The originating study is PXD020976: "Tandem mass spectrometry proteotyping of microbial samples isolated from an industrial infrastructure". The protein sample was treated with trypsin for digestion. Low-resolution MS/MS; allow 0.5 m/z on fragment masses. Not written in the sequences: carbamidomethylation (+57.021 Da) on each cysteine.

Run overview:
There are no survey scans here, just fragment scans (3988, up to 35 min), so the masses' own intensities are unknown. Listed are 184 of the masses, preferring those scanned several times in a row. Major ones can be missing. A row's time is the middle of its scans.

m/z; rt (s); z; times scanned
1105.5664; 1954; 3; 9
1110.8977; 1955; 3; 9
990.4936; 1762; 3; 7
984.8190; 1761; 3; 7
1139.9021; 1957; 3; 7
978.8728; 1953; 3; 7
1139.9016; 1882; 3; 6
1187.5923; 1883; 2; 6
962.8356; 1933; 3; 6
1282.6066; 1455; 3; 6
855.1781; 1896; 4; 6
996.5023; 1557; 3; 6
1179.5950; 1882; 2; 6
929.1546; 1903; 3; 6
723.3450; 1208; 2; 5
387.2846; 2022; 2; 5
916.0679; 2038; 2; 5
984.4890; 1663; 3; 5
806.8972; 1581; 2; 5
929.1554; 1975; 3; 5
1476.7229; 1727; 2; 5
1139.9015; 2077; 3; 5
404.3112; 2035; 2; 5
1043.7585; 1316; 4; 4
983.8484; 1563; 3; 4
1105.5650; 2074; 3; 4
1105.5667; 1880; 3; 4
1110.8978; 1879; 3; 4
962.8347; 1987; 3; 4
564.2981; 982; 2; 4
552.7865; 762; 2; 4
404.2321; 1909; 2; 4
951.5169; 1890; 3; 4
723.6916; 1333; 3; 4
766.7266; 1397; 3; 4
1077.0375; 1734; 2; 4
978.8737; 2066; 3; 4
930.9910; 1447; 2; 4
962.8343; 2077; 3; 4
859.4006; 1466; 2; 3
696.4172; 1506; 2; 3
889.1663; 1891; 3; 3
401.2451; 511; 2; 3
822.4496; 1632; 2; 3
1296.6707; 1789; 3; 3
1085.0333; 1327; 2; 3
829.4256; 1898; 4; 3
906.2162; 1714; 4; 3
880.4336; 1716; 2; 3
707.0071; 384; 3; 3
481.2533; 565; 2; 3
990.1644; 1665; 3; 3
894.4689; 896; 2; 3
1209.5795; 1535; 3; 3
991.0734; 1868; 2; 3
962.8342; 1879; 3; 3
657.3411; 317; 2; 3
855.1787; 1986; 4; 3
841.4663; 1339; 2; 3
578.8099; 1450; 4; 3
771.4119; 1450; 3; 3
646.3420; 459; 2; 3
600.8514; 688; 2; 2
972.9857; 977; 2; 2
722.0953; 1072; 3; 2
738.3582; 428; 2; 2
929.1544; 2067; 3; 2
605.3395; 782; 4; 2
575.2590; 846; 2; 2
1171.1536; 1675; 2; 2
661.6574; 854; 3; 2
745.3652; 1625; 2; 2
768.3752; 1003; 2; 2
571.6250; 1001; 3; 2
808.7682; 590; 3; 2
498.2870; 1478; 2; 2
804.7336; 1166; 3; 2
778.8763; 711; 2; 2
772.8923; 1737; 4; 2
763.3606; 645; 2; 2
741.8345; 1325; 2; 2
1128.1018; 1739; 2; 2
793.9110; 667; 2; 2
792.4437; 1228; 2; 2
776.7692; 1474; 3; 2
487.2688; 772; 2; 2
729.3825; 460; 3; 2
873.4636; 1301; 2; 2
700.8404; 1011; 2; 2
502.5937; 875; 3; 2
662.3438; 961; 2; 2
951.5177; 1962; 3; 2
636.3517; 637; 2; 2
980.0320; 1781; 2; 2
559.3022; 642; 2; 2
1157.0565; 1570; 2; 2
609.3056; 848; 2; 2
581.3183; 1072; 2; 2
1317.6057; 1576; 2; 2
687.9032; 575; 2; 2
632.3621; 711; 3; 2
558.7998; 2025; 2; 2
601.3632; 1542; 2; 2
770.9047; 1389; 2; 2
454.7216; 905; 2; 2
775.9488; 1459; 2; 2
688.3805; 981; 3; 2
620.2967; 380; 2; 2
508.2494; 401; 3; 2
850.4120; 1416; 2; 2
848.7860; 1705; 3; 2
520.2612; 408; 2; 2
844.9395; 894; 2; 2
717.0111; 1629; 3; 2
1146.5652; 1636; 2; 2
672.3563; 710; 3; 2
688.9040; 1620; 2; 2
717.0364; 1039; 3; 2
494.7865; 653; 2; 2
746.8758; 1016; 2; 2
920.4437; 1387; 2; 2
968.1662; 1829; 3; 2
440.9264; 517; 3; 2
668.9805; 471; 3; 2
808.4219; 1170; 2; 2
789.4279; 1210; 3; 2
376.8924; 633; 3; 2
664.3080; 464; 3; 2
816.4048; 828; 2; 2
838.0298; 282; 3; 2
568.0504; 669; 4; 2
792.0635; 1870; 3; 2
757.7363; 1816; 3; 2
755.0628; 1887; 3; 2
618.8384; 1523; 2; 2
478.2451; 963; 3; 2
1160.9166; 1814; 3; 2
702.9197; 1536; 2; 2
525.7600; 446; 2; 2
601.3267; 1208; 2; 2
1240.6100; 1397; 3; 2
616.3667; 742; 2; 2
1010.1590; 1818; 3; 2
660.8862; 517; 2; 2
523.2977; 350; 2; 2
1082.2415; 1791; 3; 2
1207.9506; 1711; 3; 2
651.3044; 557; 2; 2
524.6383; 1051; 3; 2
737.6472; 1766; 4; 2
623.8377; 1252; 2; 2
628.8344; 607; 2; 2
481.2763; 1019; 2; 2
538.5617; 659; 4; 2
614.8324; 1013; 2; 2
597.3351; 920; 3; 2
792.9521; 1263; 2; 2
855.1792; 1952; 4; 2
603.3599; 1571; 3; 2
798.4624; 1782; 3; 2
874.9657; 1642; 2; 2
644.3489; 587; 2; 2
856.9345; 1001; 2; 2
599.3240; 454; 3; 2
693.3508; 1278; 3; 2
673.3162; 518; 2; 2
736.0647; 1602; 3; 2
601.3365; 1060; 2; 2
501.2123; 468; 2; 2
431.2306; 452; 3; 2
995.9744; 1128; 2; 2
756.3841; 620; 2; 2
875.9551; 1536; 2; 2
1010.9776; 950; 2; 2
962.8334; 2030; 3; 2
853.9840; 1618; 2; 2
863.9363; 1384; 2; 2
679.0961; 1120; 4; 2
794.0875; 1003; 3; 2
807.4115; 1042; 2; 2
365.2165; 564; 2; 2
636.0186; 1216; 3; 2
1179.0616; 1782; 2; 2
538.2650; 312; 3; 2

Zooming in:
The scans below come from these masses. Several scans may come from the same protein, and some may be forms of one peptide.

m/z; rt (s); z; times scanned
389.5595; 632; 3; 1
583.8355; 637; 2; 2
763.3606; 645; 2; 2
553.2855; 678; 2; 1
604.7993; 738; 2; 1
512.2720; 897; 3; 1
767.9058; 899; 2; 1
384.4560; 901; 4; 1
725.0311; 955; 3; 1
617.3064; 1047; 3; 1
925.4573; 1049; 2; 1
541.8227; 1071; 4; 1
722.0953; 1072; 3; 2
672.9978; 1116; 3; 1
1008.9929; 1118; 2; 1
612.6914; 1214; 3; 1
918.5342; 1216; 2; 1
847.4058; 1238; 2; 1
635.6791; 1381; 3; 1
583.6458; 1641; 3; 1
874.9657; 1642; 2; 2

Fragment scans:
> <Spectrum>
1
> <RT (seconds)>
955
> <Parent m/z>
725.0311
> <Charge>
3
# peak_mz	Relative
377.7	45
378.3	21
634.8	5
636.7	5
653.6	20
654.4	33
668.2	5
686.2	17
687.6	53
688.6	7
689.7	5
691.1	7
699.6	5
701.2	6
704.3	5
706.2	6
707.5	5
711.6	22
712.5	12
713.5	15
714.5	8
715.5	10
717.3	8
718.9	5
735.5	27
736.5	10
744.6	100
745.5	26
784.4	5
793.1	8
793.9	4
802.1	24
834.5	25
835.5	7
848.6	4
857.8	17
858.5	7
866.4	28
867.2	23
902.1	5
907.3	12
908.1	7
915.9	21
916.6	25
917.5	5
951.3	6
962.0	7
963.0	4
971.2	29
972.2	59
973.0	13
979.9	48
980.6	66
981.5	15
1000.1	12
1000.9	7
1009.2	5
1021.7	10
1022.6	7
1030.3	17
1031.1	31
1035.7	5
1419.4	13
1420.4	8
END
Peptide candidates:
* ITGAVEDSGGFRNDYFLRR | 99%
From: Metal-pseudopaline receptor CntO (cntO, A0ABN9HYU9, Ralstonia pickettii)
Identified fragments: y5^2 (377.7), b7 (686.2), y18^3 (687.6), y12-H2O^2 (735.5), y12^2 (744.6), y13^2 (802.1), y14^2 (866.4), y15^2 (915.9), y17-H2O^2 (971.2), y17^2 (979.9), b18^2 (1000.1), y18-H2O^2 (1021.7), y18^2 (1030.3)

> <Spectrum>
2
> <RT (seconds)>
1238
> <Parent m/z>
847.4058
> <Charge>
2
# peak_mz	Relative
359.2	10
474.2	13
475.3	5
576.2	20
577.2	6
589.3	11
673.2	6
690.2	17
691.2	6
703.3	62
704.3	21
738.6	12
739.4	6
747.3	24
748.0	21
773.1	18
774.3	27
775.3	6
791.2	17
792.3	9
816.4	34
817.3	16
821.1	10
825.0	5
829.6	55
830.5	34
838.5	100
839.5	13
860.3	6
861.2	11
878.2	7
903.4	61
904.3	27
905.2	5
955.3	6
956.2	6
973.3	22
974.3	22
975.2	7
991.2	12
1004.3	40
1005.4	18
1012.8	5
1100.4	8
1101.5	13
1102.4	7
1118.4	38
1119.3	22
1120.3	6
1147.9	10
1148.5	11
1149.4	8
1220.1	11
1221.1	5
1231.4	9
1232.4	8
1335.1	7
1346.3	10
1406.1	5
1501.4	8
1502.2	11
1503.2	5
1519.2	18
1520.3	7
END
Peptide candidates:
* AEFDLNTSINDDAIR | 99%
From: Metal-pseudopaline receptor CntO (cntO, A0ABN9HYU9, Ralstonia pickettii)
Identified fragments: y3 (359.2), y4 (474.2), y4+i (475.3), b5 (576.2), b5+i (577.2), y5 (589.3), b6-NH3 (673.2), b6 (690.2), b6+i (691.2), y6 (703.3), y6+i (704.3), y13^2 (747.3), b7-H2O (773.1), b7-NH3 (774.3), b7-NH3+i (775.3), b7 (791.2), b7+i (792.3), y7 (816.4), y7+i (817.3), p-H2O^2 (838.5), b8-H2O (860.3), b8-NH3 (861.2), b8 (878.2), y8 (903.4), y8+i (904.3), b9-H2O (973.3), b9-NH3 (974.3), b9-NH3+i (975.2), b9 (991.2), y9 (1004.3), y9+i (1005.4), y10-H2O (1100.4), y10-NH3 (1101.5), y10-NH3+i (1102.4), y10 (1118.4), y10+i (1119.3), y11 (1231.4), y11+i (1232.4), y12 (1346.3), b14-H2O (1501.4)

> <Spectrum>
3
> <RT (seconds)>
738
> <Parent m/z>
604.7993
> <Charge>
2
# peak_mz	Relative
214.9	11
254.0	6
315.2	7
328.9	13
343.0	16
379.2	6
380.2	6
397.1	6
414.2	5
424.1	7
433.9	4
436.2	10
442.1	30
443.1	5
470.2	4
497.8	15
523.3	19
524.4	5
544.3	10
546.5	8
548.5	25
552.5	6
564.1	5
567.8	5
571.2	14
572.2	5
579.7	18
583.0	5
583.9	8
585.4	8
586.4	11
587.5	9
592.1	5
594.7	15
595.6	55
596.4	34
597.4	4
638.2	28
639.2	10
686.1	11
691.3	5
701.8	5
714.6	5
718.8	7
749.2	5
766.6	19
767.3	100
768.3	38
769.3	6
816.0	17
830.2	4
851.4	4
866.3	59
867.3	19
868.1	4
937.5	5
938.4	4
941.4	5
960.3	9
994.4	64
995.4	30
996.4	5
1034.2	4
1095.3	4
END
Relative to scan 1, this peptide measures about 964.49 Da lighter. The peaks in common include that scan's b7. Moved by the same mass, divided by the ion's charge: scan 1's y17^2 to 497.8 (y10^2 here), y18^2 to 548.5 (y11^2 here).
Peptide candidates:
* ITGAVEDSGGFR | 99%
From: Metal-pseudopaline receptor CntO (cntO, A0ABN9HYU9, Ralstonia pickettii)
Identified fragments: b2 (214.9), b3-H2O (254.0), a4 (315.2), b4 (343.0), y3 (379.2), a5 (414.2), b5-H2O (424.1), y4 (436.2), b5 (442.1), b5+i (443.1), y10^2 (497.8), y5 (523.3), y5+i (524.4), y11^2 (548.5), b6 (571.2), b6+i (572.2), p-H2O^2 (595.6), y6 (638.2), y6+i (639.2), b7 (686.1), y7-H2O (749.2), y7 (767.3), y7+i (768.3), b9 (830.2), y8 (866.3), y8+i (867.3), y9 (937.5), y10 (994.4), y10+i (995.4), y11 (1095.3)

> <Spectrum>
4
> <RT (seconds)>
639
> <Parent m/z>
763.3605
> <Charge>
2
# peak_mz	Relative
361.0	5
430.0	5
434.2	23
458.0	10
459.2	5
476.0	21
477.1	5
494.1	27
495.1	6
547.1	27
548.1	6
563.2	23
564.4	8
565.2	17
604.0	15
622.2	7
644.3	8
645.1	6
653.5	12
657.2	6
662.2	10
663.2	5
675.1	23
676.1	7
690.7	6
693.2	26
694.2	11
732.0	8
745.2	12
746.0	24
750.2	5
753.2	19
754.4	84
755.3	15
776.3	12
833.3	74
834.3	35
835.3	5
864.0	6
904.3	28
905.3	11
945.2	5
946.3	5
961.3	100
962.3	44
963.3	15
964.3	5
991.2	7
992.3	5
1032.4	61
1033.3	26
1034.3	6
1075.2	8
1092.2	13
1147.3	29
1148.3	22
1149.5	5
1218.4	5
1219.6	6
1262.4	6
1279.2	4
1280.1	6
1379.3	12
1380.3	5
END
Peptide candidates:
* YGSADAGAGNVESTVK | 99%
From: Metal-pseudopaline receptor CntO (cntO, A0ABN9HYU9, Ralstonia pickettii)
Identified fragments: b4-H2O (361.0), y4 (434.2), b5-H2O (476.0), b5-H2O+i (477.1), b5 (494.1), b5+i (495.1), b6-H2O (547.1), b6-H2O+i (548.1), y5 (563.2), b6 (565.2), b7-H2O (604.0), b7 (622.2), y14^2 (653.5), y6 (662.2), y6+i (663.2), b8-H2O (675.1), b8-H2O+i (676.1), b8 (693.2), b8+i (694.2), b9-H2O (732.0), b9 (750.2), p-H2O^2 (754.4), y7 (776.3), y8 (833.3), y8+i (834.3), b10 (864.0), y9 (904.3), y9+i (905.3), b11-H2O (945.2), y10 (961.3), y10+i (962.3), y11 (1032.4), y11+i (1033.3), b12-NH3 (1075.2), b12 (1092.2), y12 (1147.3), y12+i (1148.3), y13 (1218.4), b14-H2O (1262.4), b15 (1379.3), b15+i (1380.3)

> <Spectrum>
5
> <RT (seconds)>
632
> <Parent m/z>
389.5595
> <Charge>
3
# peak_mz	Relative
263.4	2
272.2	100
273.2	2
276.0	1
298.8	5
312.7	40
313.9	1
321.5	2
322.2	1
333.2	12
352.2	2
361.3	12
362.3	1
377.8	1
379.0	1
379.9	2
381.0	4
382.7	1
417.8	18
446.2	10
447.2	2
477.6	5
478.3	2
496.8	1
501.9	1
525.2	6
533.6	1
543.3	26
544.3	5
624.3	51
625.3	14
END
Peptide candidates:
* GRPVDVPIGTR | 99%
From: Metal-pseudopaline receptor CntO (cntO, A0ABN9HYU9, Ralstonia pickettii)
Identified fragments: y5^2 (272.2), b6^2 (312.7), y3 (333.2), b7-H2O^2 (352.2), b7^2 (361.3), b8^2 (417.8), y4 (446.2), y4+i (447.2), b5 (525.2), y5 (543.3), y5+i (544.3), b6 (624.3), b6+i (625.3)

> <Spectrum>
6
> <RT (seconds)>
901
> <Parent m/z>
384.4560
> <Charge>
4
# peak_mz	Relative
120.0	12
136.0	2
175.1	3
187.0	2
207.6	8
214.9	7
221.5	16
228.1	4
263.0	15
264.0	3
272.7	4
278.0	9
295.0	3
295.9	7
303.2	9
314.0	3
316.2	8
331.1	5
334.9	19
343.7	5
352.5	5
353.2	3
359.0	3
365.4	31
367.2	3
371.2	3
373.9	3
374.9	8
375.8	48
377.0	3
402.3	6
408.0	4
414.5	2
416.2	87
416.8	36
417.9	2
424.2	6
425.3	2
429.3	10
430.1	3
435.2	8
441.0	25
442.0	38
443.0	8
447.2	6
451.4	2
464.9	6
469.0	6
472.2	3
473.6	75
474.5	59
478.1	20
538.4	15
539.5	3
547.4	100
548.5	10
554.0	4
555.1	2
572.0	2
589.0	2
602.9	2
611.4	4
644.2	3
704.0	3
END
Peptide candidates:
* LTVQFDYLHDKR | 99%
From: Metal-pseudopaline receptor CntO (cntO, A0ABN9HYU9, Ralstonia pickettii)
Identified fragments: imm F (120.0), y1 (175.1), y2 (303.2), y5^2 (334.9), y8^3 (365.4), y6^2 (416.2), b4-H2O (424.2), b4-H2O+i (425.3), y10^3 (441.0), y7^2 (473.6), y8-H2O^2 or y4-NH3 (538.4), y8^2 (547.4), y9^2 (611.4)

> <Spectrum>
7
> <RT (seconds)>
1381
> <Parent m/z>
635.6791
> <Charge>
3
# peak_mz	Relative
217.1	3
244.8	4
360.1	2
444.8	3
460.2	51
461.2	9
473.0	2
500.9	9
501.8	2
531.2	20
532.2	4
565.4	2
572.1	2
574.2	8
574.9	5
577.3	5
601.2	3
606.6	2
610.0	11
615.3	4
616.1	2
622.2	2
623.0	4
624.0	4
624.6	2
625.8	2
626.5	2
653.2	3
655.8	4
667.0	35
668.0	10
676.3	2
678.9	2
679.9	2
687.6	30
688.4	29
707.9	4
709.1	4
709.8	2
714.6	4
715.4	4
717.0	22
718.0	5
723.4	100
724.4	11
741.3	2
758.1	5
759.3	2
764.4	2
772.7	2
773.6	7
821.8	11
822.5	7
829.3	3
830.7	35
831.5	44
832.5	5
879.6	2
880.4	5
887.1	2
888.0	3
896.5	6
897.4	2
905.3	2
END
Peptide candidates:
* RQAISPSFLFNLAPDTK | 95%
From: Metal-pseudopaline receptor CntO (cntO, A0ABN9HYU9, Ralstonia pickettii)
Identified fragments: y4 (460.2), y4+i (461.2), b9^2 or y9-H2O^2 (500.9), y5 (531.2), y5+i (532.2), b6 (653.2), b12^2 (687.6), b13^2 (723.4)

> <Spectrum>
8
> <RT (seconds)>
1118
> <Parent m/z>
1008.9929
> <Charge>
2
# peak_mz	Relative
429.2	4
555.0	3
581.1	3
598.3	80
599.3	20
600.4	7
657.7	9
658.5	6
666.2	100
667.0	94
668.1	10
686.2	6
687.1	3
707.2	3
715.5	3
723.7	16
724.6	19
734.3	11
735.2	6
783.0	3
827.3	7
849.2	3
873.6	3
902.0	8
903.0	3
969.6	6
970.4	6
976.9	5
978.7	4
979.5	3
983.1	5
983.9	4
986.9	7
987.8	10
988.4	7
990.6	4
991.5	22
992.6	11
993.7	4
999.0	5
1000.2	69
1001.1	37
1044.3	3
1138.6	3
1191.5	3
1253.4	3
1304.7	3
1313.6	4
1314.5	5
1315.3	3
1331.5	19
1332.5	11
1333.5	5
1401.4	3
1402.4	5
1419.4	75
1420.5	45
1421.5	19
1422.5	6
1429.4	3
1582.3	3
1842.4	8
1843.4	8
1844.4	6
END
Compared with scan 1, this peptide measures about 156.10 Da lighter. Shared peaks include scan 1's b7. Moved by the same mass, divided by the ion's charge: that scan's y12^2 to 666.2 (y11^2 here), y13^2 to 723.7 (y12^2 here), y17^2 to 902.0 (y16^2 here).
Peptide candidates:
* ITGAVEDSGGFRNDYFLR | 99%
From: Metal-pseudopaline receptor CntO (cntO, A0ABN9HYU9, Ralstonia pickettii)
Identified fragments: y4-NH3 (581.1), y4 (598.3), y4+i (599.3), y11-H2O^2 or y11-NH3^2 (657.7), y11^2 (666.2), b7 (686.2), b7+i (687.1), y12^2 (723.7), y6 (827.3), y16^2 (902.0), p-H2O^2 (1000.2), y11-H2O (1313.6), y11-NH3 (1314.5), y11-NH3+i (1315.3), y11 (1331.5), y11+i (1332.5), b14-H2O (1401.4), b14-NH3 (1402.4), b14 (1419.4), b14+i (1420.5), y12-NH3 (1429.4)

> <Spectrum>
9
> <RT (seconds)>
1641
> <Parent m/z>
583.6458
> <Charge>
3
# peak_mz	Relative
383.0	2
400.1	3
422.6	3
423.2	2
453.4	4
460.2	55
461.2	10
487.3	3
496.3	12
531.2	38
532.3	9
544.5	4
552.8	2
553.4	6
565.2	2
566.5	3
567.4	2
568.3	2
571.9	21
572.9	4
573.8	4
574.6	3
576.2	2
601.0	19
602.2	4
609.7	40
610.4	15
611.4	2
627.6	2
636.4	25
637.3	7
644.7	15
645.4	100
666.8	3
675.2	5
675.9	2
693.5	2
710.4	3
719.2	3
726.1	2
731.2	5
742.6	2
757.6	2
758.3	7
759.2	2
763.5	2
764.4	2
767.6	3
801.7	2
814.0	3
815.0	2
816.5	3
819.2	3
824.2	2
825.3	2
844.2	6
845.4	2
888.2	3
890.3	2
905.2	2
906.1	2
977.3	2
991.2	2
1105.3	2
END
Relative to scan 7, the neutral mass is about 156.10 Da lighter. The peaks in common include scan 7's y4 and y5. Shifted by that mass, divided by the ion's charge: scan 7's b12^2 to 609.7 (b11^2 here), b13^2 to 645.4 (b12^2 here).
Peptide candidates:
* QAISPSFLFNLAPDTK | 99%
From: Metal-pseudopaline receptor CntO (cntO, A0ABN9HYU9, Ralstonia pickettii)
Identified fragments: b4 (400.1), y8^2 (453.4), y4 (460.2), y4+i (461.2), b9^2 (496.3), y5 (531.2), y5+i (532.3), b10^2 (553.4), b11-H2O^2 (601.0), b11^2 (609.7), b12-H2O^2 (636.4), b12^2 (645.4), y12^2 (675.2), b7 (731.2), y7 (758.3), y7+i (759.2), y8 (905.2)

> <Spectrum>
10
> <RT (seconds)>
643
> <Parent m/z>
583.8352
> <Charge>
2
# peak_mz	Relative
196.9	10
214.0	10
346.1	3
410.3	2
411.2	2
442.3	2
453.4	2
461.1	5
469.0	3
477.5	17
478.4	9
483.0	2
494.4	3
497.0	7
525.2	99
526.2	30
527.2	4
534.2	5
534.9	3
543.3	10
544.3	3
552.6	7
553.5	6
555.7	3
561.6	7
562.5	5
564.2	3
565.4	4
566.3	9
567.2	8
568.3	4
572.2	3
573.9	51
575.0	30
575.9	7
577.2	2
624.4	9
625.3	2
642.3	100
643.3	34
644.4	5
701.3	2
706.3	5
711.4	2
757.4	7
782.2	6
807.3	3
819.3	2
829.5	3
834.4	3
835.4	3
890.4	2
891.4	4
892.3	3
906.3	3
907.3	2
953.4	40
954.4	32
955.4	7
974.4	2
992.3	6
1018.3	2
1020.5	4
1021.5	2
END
Peptide candidates:
* GRPVDVPIGTR | 99%
From: Metal-pseudopaline receptor CntO (cntO, A0ABN9HYU9, Ralstonia pickettii)
Identified fragments: b2-NH3 (196.9), b2 (214.0), b4 (410.3), y9^2 (477.5), b5 (525.2), b5+i (526.2), y5 (543.3), y5+i (544.3), b6 or y6-H2O (624.4), y6 (642.3), y6+i (643.3), y7 (757.4), b8 (834.4), b9 (891.4), b9+i (892.3), y9 (953.4), b10-H2O (974.4)

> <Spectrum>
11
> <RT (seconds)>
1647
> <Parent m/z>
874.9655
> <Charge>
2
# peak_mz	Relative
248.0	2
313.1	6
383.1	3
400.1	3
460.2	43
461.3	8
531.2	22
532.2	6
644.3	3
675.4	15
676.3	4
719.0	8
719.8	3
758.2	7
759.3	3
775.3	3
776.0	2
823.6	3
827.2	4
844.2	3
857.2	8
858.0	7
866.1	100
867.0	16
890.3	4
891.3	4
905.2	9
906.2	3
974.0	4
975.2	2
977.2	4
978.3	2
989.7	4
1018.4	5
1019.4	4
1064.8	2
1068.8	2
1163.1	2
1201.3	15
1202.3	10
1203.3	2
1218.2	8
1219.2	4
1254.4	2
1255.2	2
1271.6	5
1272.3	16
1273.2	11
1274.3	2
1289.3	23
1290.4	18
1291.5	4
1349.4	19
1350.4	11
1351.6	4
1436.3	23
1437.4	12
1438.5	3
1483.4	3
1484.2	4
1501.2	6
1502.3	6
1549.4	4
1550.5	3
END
The same neutral mass as scan 9, in a different charge state and at about the same time. The peaks in common include scan 9's b4, y4, y5, y7, y8 and y12^2.
Peptide candidates:
* QAISPSFLFNLAPDTK | 99%
From: Metal-pseudopaline receptor CntO (cntO, A0ABN9HYU9, Ralstonia pickettii)
Identified fragments: y2 (248.0), b3 (313.1), b4 (400.1), y4 (460.2), y4+i (461.3), y5 (531.2), y5+i (532.2), y6 (644.3), y12^2 (675.4), y7 (758.2), y7+i (759.3), y14^2 (775.3), b8-NH3 (827.2), b8 (844.2), p-H2O^2 (866.1), y8 (905.2), y8+i (906.2), y9 (1018.4), y9+i (1019.4), b11-NH3 (1201.3), b11-NH3+i (1202.3), b11 (1218.2), b11+i (1219.2), b12-H2O (1271.6), b12-NH3 (1272.3), b12-NH3+i (1273.2), b12 (1289.3), b12+i (1290.4), y12 (1349.4), y12+i (1350.4), y13 (1436.3), y13+i (1437.4), b14-H2O (1483.4)

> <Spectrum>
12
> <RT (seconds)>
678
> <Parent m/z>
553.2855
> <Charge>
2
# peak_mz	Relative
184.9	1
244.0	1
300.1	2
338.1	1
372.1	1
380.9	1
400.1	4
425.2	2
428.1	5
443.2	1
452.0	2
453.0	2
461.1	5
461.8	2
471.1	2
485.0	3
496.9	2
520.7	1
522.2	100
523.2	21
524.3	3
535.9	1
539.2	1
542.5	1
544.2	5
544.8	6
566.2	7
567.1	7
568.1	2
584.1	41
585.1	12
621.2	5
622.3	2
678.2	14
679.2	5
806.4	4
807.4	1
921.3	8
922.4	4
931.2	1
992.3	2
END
Peptide candidates:
* IADQGVPSYR | 99%
From: Metal-pseudopaline receptor CntO (cntO, A0ABN9HYU9, Ralstonia pickettii)
Identified fragments: b3 (300.1), y2 (338.1), a4 (400.1), y3 (425.2), b4 (428.1), y8^2 (461.1), b5 (485.0), y4 (522.2), y4+i (523.2), p-H2O^2 (544.2), b6-H2O (566.2), b6 (584.1), b6+i (585.1), y5 (621.2), y5+i (622.3), y6 (678.2), y6+i (679.2), y7 (806.4), y7+i (807.4), y8 (921.3), y8+i (922.4)

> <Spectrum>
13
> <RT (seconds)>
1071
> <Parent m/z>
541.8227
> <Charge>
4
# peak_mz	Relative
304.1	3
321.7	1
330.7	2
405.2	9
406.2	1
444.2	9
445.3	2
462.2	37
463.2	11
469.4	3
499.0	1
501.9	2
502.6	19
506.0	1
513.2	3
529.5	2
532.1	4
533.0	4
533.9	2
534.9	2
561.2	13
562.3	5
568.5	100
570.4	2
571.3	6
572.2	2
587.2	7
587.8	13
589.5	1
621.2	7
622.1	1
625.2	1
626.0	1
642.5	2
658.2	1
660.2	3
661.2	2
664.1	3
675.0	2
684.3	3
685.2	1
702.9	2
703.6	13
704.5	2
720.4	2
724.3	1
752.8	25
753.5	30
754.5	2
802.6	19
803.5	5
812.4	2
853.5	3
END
Peptide candidates:
* VTKKPLATPLAEVGVVVGTER | 90%
From: Metal-pseudopaline receptor CntO (cntO, A0ABN9HYU9, Ralstonia pickettii)
Identified fragments: y2 (304.1), y3 (405.2), y3+i (406.2), y4-H2O or b13-H2O^3 (444.2), y4 (462.2), y4+i (463.2), b15^3 (502.6), y5 (561.2), y5+i (562.3), b17^3 (568.5), y6 (660.2), b14^2 (703.6), b15^2 (752.8), b16^2 (802.6)

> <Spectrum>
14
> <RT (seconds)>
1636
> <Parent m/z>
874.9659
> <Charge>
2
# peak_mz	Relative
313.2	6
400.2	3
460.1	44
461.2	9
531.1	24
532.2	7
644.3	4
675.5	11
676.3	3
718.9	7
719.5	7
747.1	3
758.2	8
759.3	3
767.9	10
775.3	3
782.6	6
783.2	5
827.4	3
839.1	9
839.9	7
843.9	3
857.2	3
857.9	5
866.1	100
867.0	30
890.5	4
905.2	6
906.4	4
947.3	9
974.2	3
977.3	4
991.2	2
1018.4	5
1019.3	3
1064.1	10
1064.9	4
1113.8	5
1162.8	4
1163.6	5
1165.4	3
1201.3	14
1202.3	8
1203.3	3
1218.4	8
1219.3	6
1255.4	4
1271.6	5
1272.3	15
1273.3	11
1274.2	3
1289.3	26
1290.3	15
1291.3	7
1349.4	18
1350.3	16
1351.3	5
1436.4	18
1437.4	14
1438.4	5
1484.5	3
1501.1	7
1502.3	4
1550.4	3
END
The same precursor as scan 11 and at about the same time. Shared peaks include that scan's y6, y7, y8, y9, y12, y12^2, y13 and y14^2.
Peptide candidates:
* QAISPSFLFNLAPDTK | 99%
From: Metal-pseudopaline receptor CntO (cntO, A0ABN9HYU9, Ralstonia pickettii)
Identified fragments: y4 (460.1), y4+i (461.2), y5 (531.1), y5+i (532.2), y6 (644.3), y12^2 (675.5), y7 (758.2), y7+i (759.3), y14^2 (775.3), p-H2O^2 (866.1), y8 (905.2), y8+i (906.4), b9-NH3 (974.2), b9 (991.2), y9 (1018.4), y9+i (1019.3), y10 (1165.4), b11-NH3 (1201.3), b11-NH3+i (1202.3), b11 (1218.4), b11+i (1219.3), b12-H2O (1271.6), b12-NH3 (1272.3), b12-NH3+i (1273.3), b12 (1289.3), b12+i (1290.3), y12 (1349.4), y12+i (1350.3), y13 (1436.4), y13+i (1437.4), b14-NH3 (1484.5)

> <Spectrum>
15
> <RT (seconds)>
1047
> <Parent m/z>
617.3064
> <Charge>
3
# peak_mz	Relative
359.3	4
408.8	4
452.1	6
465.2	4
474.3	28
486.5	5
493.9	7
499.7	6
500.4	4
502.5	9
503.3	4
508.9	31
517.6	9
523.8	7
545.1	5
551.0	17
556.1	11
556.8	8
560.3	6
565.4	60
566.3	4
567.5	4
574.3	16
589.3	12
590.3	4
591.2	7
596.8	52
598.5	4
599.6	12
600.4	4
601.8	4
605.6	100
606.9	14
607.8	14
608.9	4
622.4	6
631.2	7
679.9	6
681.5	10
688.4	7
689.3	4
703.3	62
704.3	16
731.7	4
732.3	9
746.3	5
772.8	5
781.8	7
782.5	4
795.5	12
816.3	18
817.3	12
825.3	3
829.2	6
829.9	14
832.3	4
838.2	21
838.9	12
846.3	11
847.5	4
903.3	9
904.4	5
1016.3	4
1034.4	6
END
Compared with scan 2, the neutral mass is about 156.10 Da heavier. The peaks in common include scan 2's y3, y5, y6, y7 and y8. Shifted by that mass: that scan's b5 to 732.3 (b6 here), b6 to 846.3 (b7 here), b8 to 1034.4 (b9 here).
Peptide candidates:
* RAEFDLNTSINDDAIR | 99%
From: Metal-pseudopaline receptor CntO (cntO, A0ABN9HYU9, Ralstonia pickettii)
Identified fragments: y3 (359.3), y4 or b8^2 (474.3), y9^2 (502.5), b9-H2O^2 (508.9), b9^2 (517.6), b10-H2O^2 (565.4), b10^2 (574.3), y5 (589.3), y5+i (590.3), b11^2 (631.2), y6 (703.3), y6+i (704.3), b6 (732.3), b13^2 (746.3), b14^2 (781.8), y7 (816.3), y7+i (817.3), b15^2 or y15-H2O^2 (838.2), b7 (846.3), y8 (903.3), y8+i (904.4), b9 (1034.4)

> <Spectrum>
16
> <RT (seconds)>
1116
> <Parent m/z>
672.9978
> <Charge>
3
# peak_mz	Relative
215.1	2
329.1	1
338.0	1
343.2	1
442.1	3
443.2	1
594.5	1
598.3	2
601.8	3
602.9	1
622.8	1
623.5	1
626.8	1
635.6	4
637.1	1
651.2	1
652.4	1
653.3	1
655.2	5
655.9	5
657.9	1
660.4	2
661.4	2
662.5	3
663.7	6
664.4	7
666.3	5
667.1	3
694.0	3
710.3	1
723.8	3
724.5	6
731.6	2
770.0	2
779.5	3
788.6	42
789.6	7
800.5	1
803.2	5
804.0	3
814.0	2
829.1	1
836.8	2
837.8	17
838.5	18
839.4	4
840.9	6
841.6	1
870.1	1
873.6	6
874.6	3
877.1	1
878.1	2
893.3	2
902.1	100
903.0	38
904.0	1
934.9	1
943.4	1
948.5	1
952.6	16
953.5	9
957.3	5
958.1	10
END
The same neutral mass as scan 8, at another charge and at about the same time. Shared peaks include that scan's y11^2, y12^2 and y16^2.
Peptide candidates:
* ITGAVEDSGGFRNDYFLR | 99%
From: Metal-pseudopaline receptor CntO (cntO, A0ABN9HYU9, Ralstonia pickettii)
Identified fragments: b2 (215.1), b5 (442.1), b5+i (443.2), y11^2 (666.3), y12^2 (723.8), y13^2 (788.6), y14^2 (837.8), y15^2 (873.6), y16^2 (902.1), y17^2 (952.6)

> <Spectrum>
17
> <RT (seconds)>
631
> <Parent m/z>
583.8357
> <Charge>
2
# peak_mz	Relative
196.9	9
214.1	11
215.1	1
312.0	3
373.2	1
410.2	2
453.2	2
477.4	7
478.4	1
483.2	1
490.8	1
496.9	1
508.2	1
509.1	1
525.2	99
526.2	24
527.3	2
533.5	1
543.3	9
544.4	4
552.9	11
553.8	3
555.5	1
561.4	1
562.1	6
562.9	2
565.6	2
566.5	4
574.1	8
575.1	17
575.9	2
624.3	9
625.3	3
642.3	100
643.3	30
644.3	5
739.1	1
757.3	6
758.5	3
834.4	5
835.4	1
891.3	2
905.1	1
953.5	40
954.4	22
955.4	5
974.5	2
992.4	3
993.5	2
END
The same neutral mass as scan 5, in a different charge state and at about the same time. Shared peaks include scan 5's b5, b6 and y5.
Peptide candidates:
* GRPVDVPIGTR | 99%
From: Metal-pseudopaline receptor CntO (cntO, A0ABN9HYU9, Ralstonia pickettii)
Identified fragments: b2-NH3 (196.9), b2 (214.1), b4 (410.2), y9^2 (477.4), b5 (525.2), y5 (543.3), y5+i (544.4), p-H2O^2 (575.1), b6 (624.3), y6 (642.3), y6+i (643.3), y7 (757.3), y7+i (758.5), b8 (834.4), b8+i (835.4), y9 (953.5), y9+i (954.4), b10-H2O (974.5), b10 (992.4), b10+i (993.5)

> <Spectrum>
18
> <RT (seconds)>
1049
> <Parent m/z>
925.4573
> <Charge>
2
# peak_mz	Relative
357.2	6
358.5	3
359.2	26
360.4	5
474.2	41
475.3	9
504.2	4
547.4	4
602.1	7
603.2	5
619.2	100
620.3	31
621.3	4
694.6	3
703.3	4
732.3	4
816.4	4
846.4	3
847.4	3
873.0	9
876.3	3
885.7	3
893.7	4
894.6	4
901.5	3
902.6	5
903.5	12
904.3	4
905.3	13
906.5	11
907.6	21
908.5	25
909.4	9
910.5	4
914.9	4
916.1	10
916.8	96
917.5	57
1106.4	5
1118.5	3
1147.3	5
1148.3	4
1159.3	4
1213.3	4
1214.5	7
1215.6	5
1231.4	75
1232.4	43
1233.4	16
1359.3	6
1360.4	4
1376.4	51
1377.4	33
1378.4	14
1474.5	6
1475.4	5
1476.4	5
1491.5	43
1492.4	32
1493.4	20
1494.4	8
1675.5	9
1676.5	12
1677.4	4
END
Same neutral mass as scan 15, in a different charge state and at about the same time. The peaks in common include that scan's b6, b7, y3, y6, y7 and y8.
Peptide candidates:
* RAEFDLNTSINDDAIR | 99%
From: Metal-pseudopaline receptor CntO (cntO, A0ABN9HYU9, Ralstonia pickettii)
Identified fragments: b3 (357.2), y3 (359.2), y3+i (360.4), y4 (474.2), y4+i (475.3), b4 (504.2), b5-NH3 (602.1), b5 (619.2), b5+i (620.3), y6 (703.3), b6 (732.3), y7 (816.4), b7 (846.4), y15^2 (847.4), y8 (903.5), p-H2O^2 (916.8), y10 (1118.5), b10 (1147.3), b10+i (1148.3), y11-H2O (1213.3), y11-NH3 (1214.5), y11-NH3+i (1215.6), y11 (1231.4), y11+i (1232.4), b12-NH3 (1359.3), b12-NH3+i (1360.4), b12 (1376.4), b12+i (1377.4), b13-NH3 (1474.5), b13 (1491.5), b13+i (1492.4), b15 (1675.5)

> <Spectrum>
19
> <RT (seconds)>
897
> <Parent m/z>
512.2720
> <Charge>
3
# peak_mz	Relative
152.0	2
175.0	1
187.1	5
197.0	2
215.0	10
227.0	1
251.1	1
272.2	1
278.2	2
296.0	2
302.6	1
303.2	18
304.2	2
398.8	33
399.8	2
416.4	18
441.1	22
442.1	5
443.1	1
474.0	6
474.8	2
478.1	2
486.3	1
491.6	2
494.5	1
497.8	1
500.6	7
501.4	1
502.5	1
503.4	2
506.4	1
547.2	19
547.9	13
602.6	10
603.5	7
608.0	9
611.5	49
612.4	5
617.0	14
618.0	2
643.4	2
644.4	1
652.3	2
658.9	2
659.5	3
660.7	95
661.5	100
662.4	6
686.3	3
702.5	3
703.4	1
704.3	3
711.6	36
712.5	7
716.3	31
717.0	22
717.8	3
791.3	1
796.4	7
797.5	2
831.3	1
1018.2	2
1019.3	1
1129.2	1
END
The same neutral mass as scan 6, in a different charge state and at about the same time. Shared peaks include scan 6's y2, y6^2, y7^2, y8^2, y9^2 and y10^3.
Peptide candidates:
* LTVQFDYLHDKR | 99%
From: Metal-pseudopaline receptor CntO (cntO, A0ABN9HYU9, Ralstonia pickettii)
Identified fragments: a2 (187.1), b2 (215.0), b3-H2O (296.0), y2 (303.2), y6^2 (416.4), y10^3 (441.1), y7^2 (474.0), y8^2 (547.2), y9-H2O^2 or y9-NH3^2 (602.6), b10-H2O^2 (608.0), y9^2 (611.5), b10^2 (617.0), y10^2 (660.7), b6-H2O (686.3), b6 (704.3), y11^2 (711.6)

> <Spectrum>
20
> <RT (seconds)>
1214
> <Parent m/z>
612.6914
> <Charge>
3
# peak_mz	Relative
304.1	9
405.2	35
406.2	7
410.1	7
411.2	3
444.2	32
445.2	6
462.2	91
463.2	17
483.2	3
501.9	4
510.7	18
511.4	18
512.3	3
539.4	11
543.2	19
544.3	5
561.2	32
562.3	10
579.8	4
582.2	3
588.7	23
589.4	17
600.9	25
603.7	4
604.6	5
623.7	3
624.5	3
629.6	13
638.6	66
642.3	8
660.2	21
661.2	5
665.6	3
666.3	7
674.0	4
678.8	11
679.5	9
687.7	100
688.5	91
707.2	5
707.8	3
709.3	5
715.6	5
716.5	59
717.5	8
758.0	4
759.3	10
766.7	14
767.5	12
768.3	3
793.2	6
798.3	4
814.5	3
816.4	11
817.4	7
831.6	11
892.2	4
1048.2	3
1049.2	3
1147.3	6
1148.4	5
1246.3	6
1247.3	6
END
Against scan 13, this peptide measures about 328.21 Da lighter. Recurring here: scan 13's y2, y3, y4, y5 and y6. Moved by the same mass, divided by the ion's charge: scan 13's b14^2 to 539.4 (b11^2 here), b15^2 to 588.7 (b12^2 here), b16^2 to 638.6 (b13^2 here).
Peptide candidates:
* KPLATPLAEVGVVVGTER | 99%
From: Metal-pseudopaline receptor CntO (cntO, A0ABN9HYU9, Ralstonia pickettii)
Identified fragments: y2 (304.1), y3 (405.2), y3+i (406.2), b4 (410.1), y4-H2O (444.2), y4 (462.2), y4+i (463.2), b10^2 (510.7), b5 (511.4), b5+i (512.3), b11^2 (539.4), y5-H2O (543.2), y5 (561.2), y5+i (562.3), b12^2 (588.7), b13-H2O^2 (629.6), b13^2 (638.6), y6-H2O (642.3), y6 (660.2), y6+i (661.2), b14-H2O^2 (678.8), b14^2 (687.7), b15^2 (716.5), y7 (759.3), b16^2 (766.7), y8-H2O (798.3), y8 (816.4), y8+i (817.4), b17^2 (831.6)

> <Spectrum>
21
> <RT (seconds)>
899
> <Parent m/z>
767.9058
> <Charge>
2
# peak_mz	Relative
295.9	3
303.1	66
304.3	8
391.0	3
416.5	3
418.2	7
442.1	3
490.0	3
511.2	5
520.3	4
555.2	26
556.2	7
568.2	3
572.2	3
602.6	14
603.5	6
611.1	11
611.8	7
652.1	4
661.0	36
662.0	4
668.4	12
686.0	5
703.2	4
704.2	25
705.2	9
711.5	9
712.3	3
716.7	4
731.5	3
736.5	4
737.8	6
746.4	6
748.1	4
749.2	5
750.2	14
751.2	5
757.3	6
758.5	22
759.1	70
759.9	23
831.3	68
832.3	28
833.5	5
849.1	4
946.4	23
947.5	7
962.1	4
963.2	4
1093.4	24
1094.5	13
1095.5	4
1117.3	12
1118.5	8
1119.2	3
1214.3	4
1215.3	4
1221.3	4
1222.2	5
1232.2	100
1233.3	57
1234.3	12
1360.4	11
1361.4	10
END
The same neutral mass as scan 19, in a different charge state and at about the same time. Recurring here: scan 19's b6, y2, y9^2, y10^2 and y11^2.
Peptide candidates:
* LTVQFDYLHDKR | 99%
From: Metal-pseudopaline receptor CntO (cntO, A0ABN9HYU9, Ralstonia pickettii)
Identified fragments: y2 (303.1), y3 (418.2), b4 (442.1), y4 (555.2), y4+i (556.2), b5-NH3 (572.2), y9^2 (611.1), y10^2 (661.0), y5 (668.4), b6 (704.2), b6+i (705.2), y11^2 (711.5), p-H2O^2 (759.1), y6 (831.3), y6+i (832.3), y7 (946.4), y7+i (947.5), y8 (1093.4), y8+i (1094.5), b9 (1117.3), b9+i (1118.5), b10-H2O (1214.3), b10 (1232.2), b10+i (1233.3), b11 (1360.4), b11+i (1361.4)

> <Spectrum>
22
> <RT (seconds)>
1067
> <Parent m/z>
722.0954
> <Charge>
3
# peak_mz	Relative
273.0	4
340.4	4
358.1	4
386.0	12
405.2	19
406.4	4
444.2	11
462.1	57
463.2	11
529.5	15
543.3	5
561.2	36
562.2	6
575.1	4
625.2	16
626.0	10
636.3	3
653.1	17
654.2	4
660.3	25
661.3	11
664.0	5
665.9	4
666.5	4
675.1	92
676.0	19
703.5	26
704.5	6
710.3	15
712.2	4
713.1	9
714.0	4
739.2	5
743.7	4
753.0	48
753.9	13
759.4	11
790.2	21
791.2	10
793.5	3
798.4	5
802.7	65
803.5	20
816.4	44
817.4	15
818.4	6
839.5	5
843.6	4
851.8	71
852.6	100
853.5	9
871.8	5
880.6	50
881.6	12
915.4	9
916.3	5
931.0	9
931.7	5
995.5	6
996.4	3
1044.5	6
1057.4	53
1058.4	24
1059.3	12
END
The same neutral mass as scan 13, in a different charge state and at about the same time. Shared peaks include that scan's b14^2, b15^2, b16^2, y3, y4, y5 and y6.
Peptide candidates:
* VTKKPLATPLAEVGVVVGTER | 99%
From: Metal-pseudopaline receptor CntO (cntO, A0ABN9HYU9, Ralstonia pickettii)
Identified fragments: y3 (405.2), y3+i (406.4), y4-H2O or b13-H2O^3 (444.2), y4 (462.1), y4+i (463.2), y5-H2O (543.3), y5 (561.2), y5+i (562.2), b12^2 (625.2), y6 (660.3), y6+i (661.3), b13-H2O^2 (665.9), b13^2 (675.1), b14^2 (703.5), b15^2 (753.0), y7 (759.4), b16-H2O^2 (793.5), y8-H2O (798.4), b16^2 (802.7), y8 (816.4), y8+i (817.4), b8 (839.5), b17^2 (851.8), b18^2 (880.6), y9 (915.4), y9+i (916.3), b19^2 (931.0), b20^2 (995.5), y10 (1044.5)

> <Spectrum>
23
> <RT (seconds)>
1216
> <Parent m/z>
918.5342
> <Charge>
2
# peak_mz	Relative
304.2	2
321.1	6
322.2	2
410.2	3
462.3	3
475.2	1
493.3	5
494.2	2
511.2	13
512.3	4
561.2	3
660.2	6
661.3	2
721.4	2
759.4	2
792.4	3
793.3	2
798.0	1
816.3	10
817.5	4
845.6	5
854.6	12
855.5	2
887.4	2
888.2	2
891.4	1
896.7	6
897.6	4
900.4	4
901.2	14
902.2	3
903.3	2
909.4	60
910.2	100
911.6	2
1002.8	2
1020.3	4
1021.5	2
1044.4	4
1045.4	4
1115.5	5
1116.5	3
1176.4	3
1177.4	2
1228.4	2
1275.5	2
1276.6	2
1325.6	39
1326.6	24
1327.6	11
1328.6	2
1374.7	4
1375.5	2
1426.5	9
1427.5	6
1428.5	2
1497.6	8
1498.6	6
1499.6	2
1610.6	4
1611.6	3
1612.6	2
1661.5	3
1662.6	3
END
The same neutral mass as scan 20, in a different charge state and at about the same time. Recurring here: that scan's b4, b5, y4, y5, y6 and y8.
Peptide candidates:
* KPLATPLAEVGVVVGTER | 99%
From: Metal-pseudopaline receptor CntO (cntO, A0ABN9HYU9, Ralstonia pickettii)
Identified fragments: b3-H2O (321.1), b4 (410.2), y4 (462.3), b5-H2O (493.3), b5 (511.2), b5+i (512.3), y5 (561.2), y6 (660.2), y6+i (661.3), b7 (721.4), b8 (792.4), b8+i (793.3), y8 (816.3), y8+i (817.5), y17^2 (854.6), p-H2O^2 (909.4), p-NH3^2 (910.2), b10 (1020.3), b10+i (1021.5), y10 (1044.4), y10+i (1045.4), y11 (1115.5), y11+i (1116.5), b12 (1176.4), b12+i (1177.4), b13 (1275.5), b13+i (1276.6), y13 (1325.6), y13+i (1326.6), b14 (1374.7), b14+i (1375.5), y14 (1426.5), y14+i (1427.5), y15 (1497.6), y15+i (1498.6), y16 (1610.6), y16+i (1611.6)

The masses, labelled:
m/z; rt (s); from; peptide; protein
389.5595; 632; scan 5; GRPVDVPIGTR; cntO
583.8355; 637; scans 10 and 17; GRPVDVPIGTR; cntO
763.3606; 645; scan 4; YGSADAGAGNVESTVK; cntO
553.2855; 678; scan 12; IADQGVPSYR; cntO
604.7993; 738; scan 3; ITGAVEDSGGFR; cntO
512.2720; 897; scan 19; LTVQFDYLHDKR; cntO
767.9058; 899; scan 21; LTVQFDYLHDKR; cntO
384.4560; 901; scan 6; LTVQFDYLHDKR; cntO
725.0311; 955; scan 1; ITGAVEDSGGFRNDYFLRR; cntO
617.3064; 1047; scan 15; RAEFDLNTSINDDAIR; cntO
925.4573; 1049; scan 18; RAEFDLNTSINDDAIR; cntO
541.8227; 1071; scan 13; VTKKPLATPLAEVGVVVGTER; cntO
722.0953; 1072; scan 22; VTKKPLATPLAEVGVVVGTER; cntO
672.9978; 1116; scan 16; ITGAVEDSGGFRNDYFLR; cntO
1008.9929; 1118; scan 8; ITGAVEDSGGFRNDYFLR; cntO
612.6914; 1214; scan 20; KPLATPLAEVGVVVGTER; cntO
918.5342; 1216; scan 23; KPLATPLAEVGVVVGTER; cntO
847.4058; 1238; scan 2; AEFDLNTSINDDAIR; cntO
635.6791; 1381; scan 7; RQAISPSFLFNLAPDTK; cntO
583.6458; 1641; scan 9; QAISPSFLFNLAPDTK; cntO
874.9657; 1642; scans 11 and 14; QAISPSFLFNLAPDTK; cntO

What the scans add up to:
- Scans 1, 2, 3, 4, 5, 6, 7, 8, 9, 10, 11, 12, 13, 14, 15, 16, 17, 18, 19, 20, 21, 22 and 23: 13 peptides of Metal-pseudopaline receptor CntO (cntO, A0ABN9HYU9, Ralstonia pickettii). These scans cover residues 165-185, 188-203 and 206-289 of its 706 residues.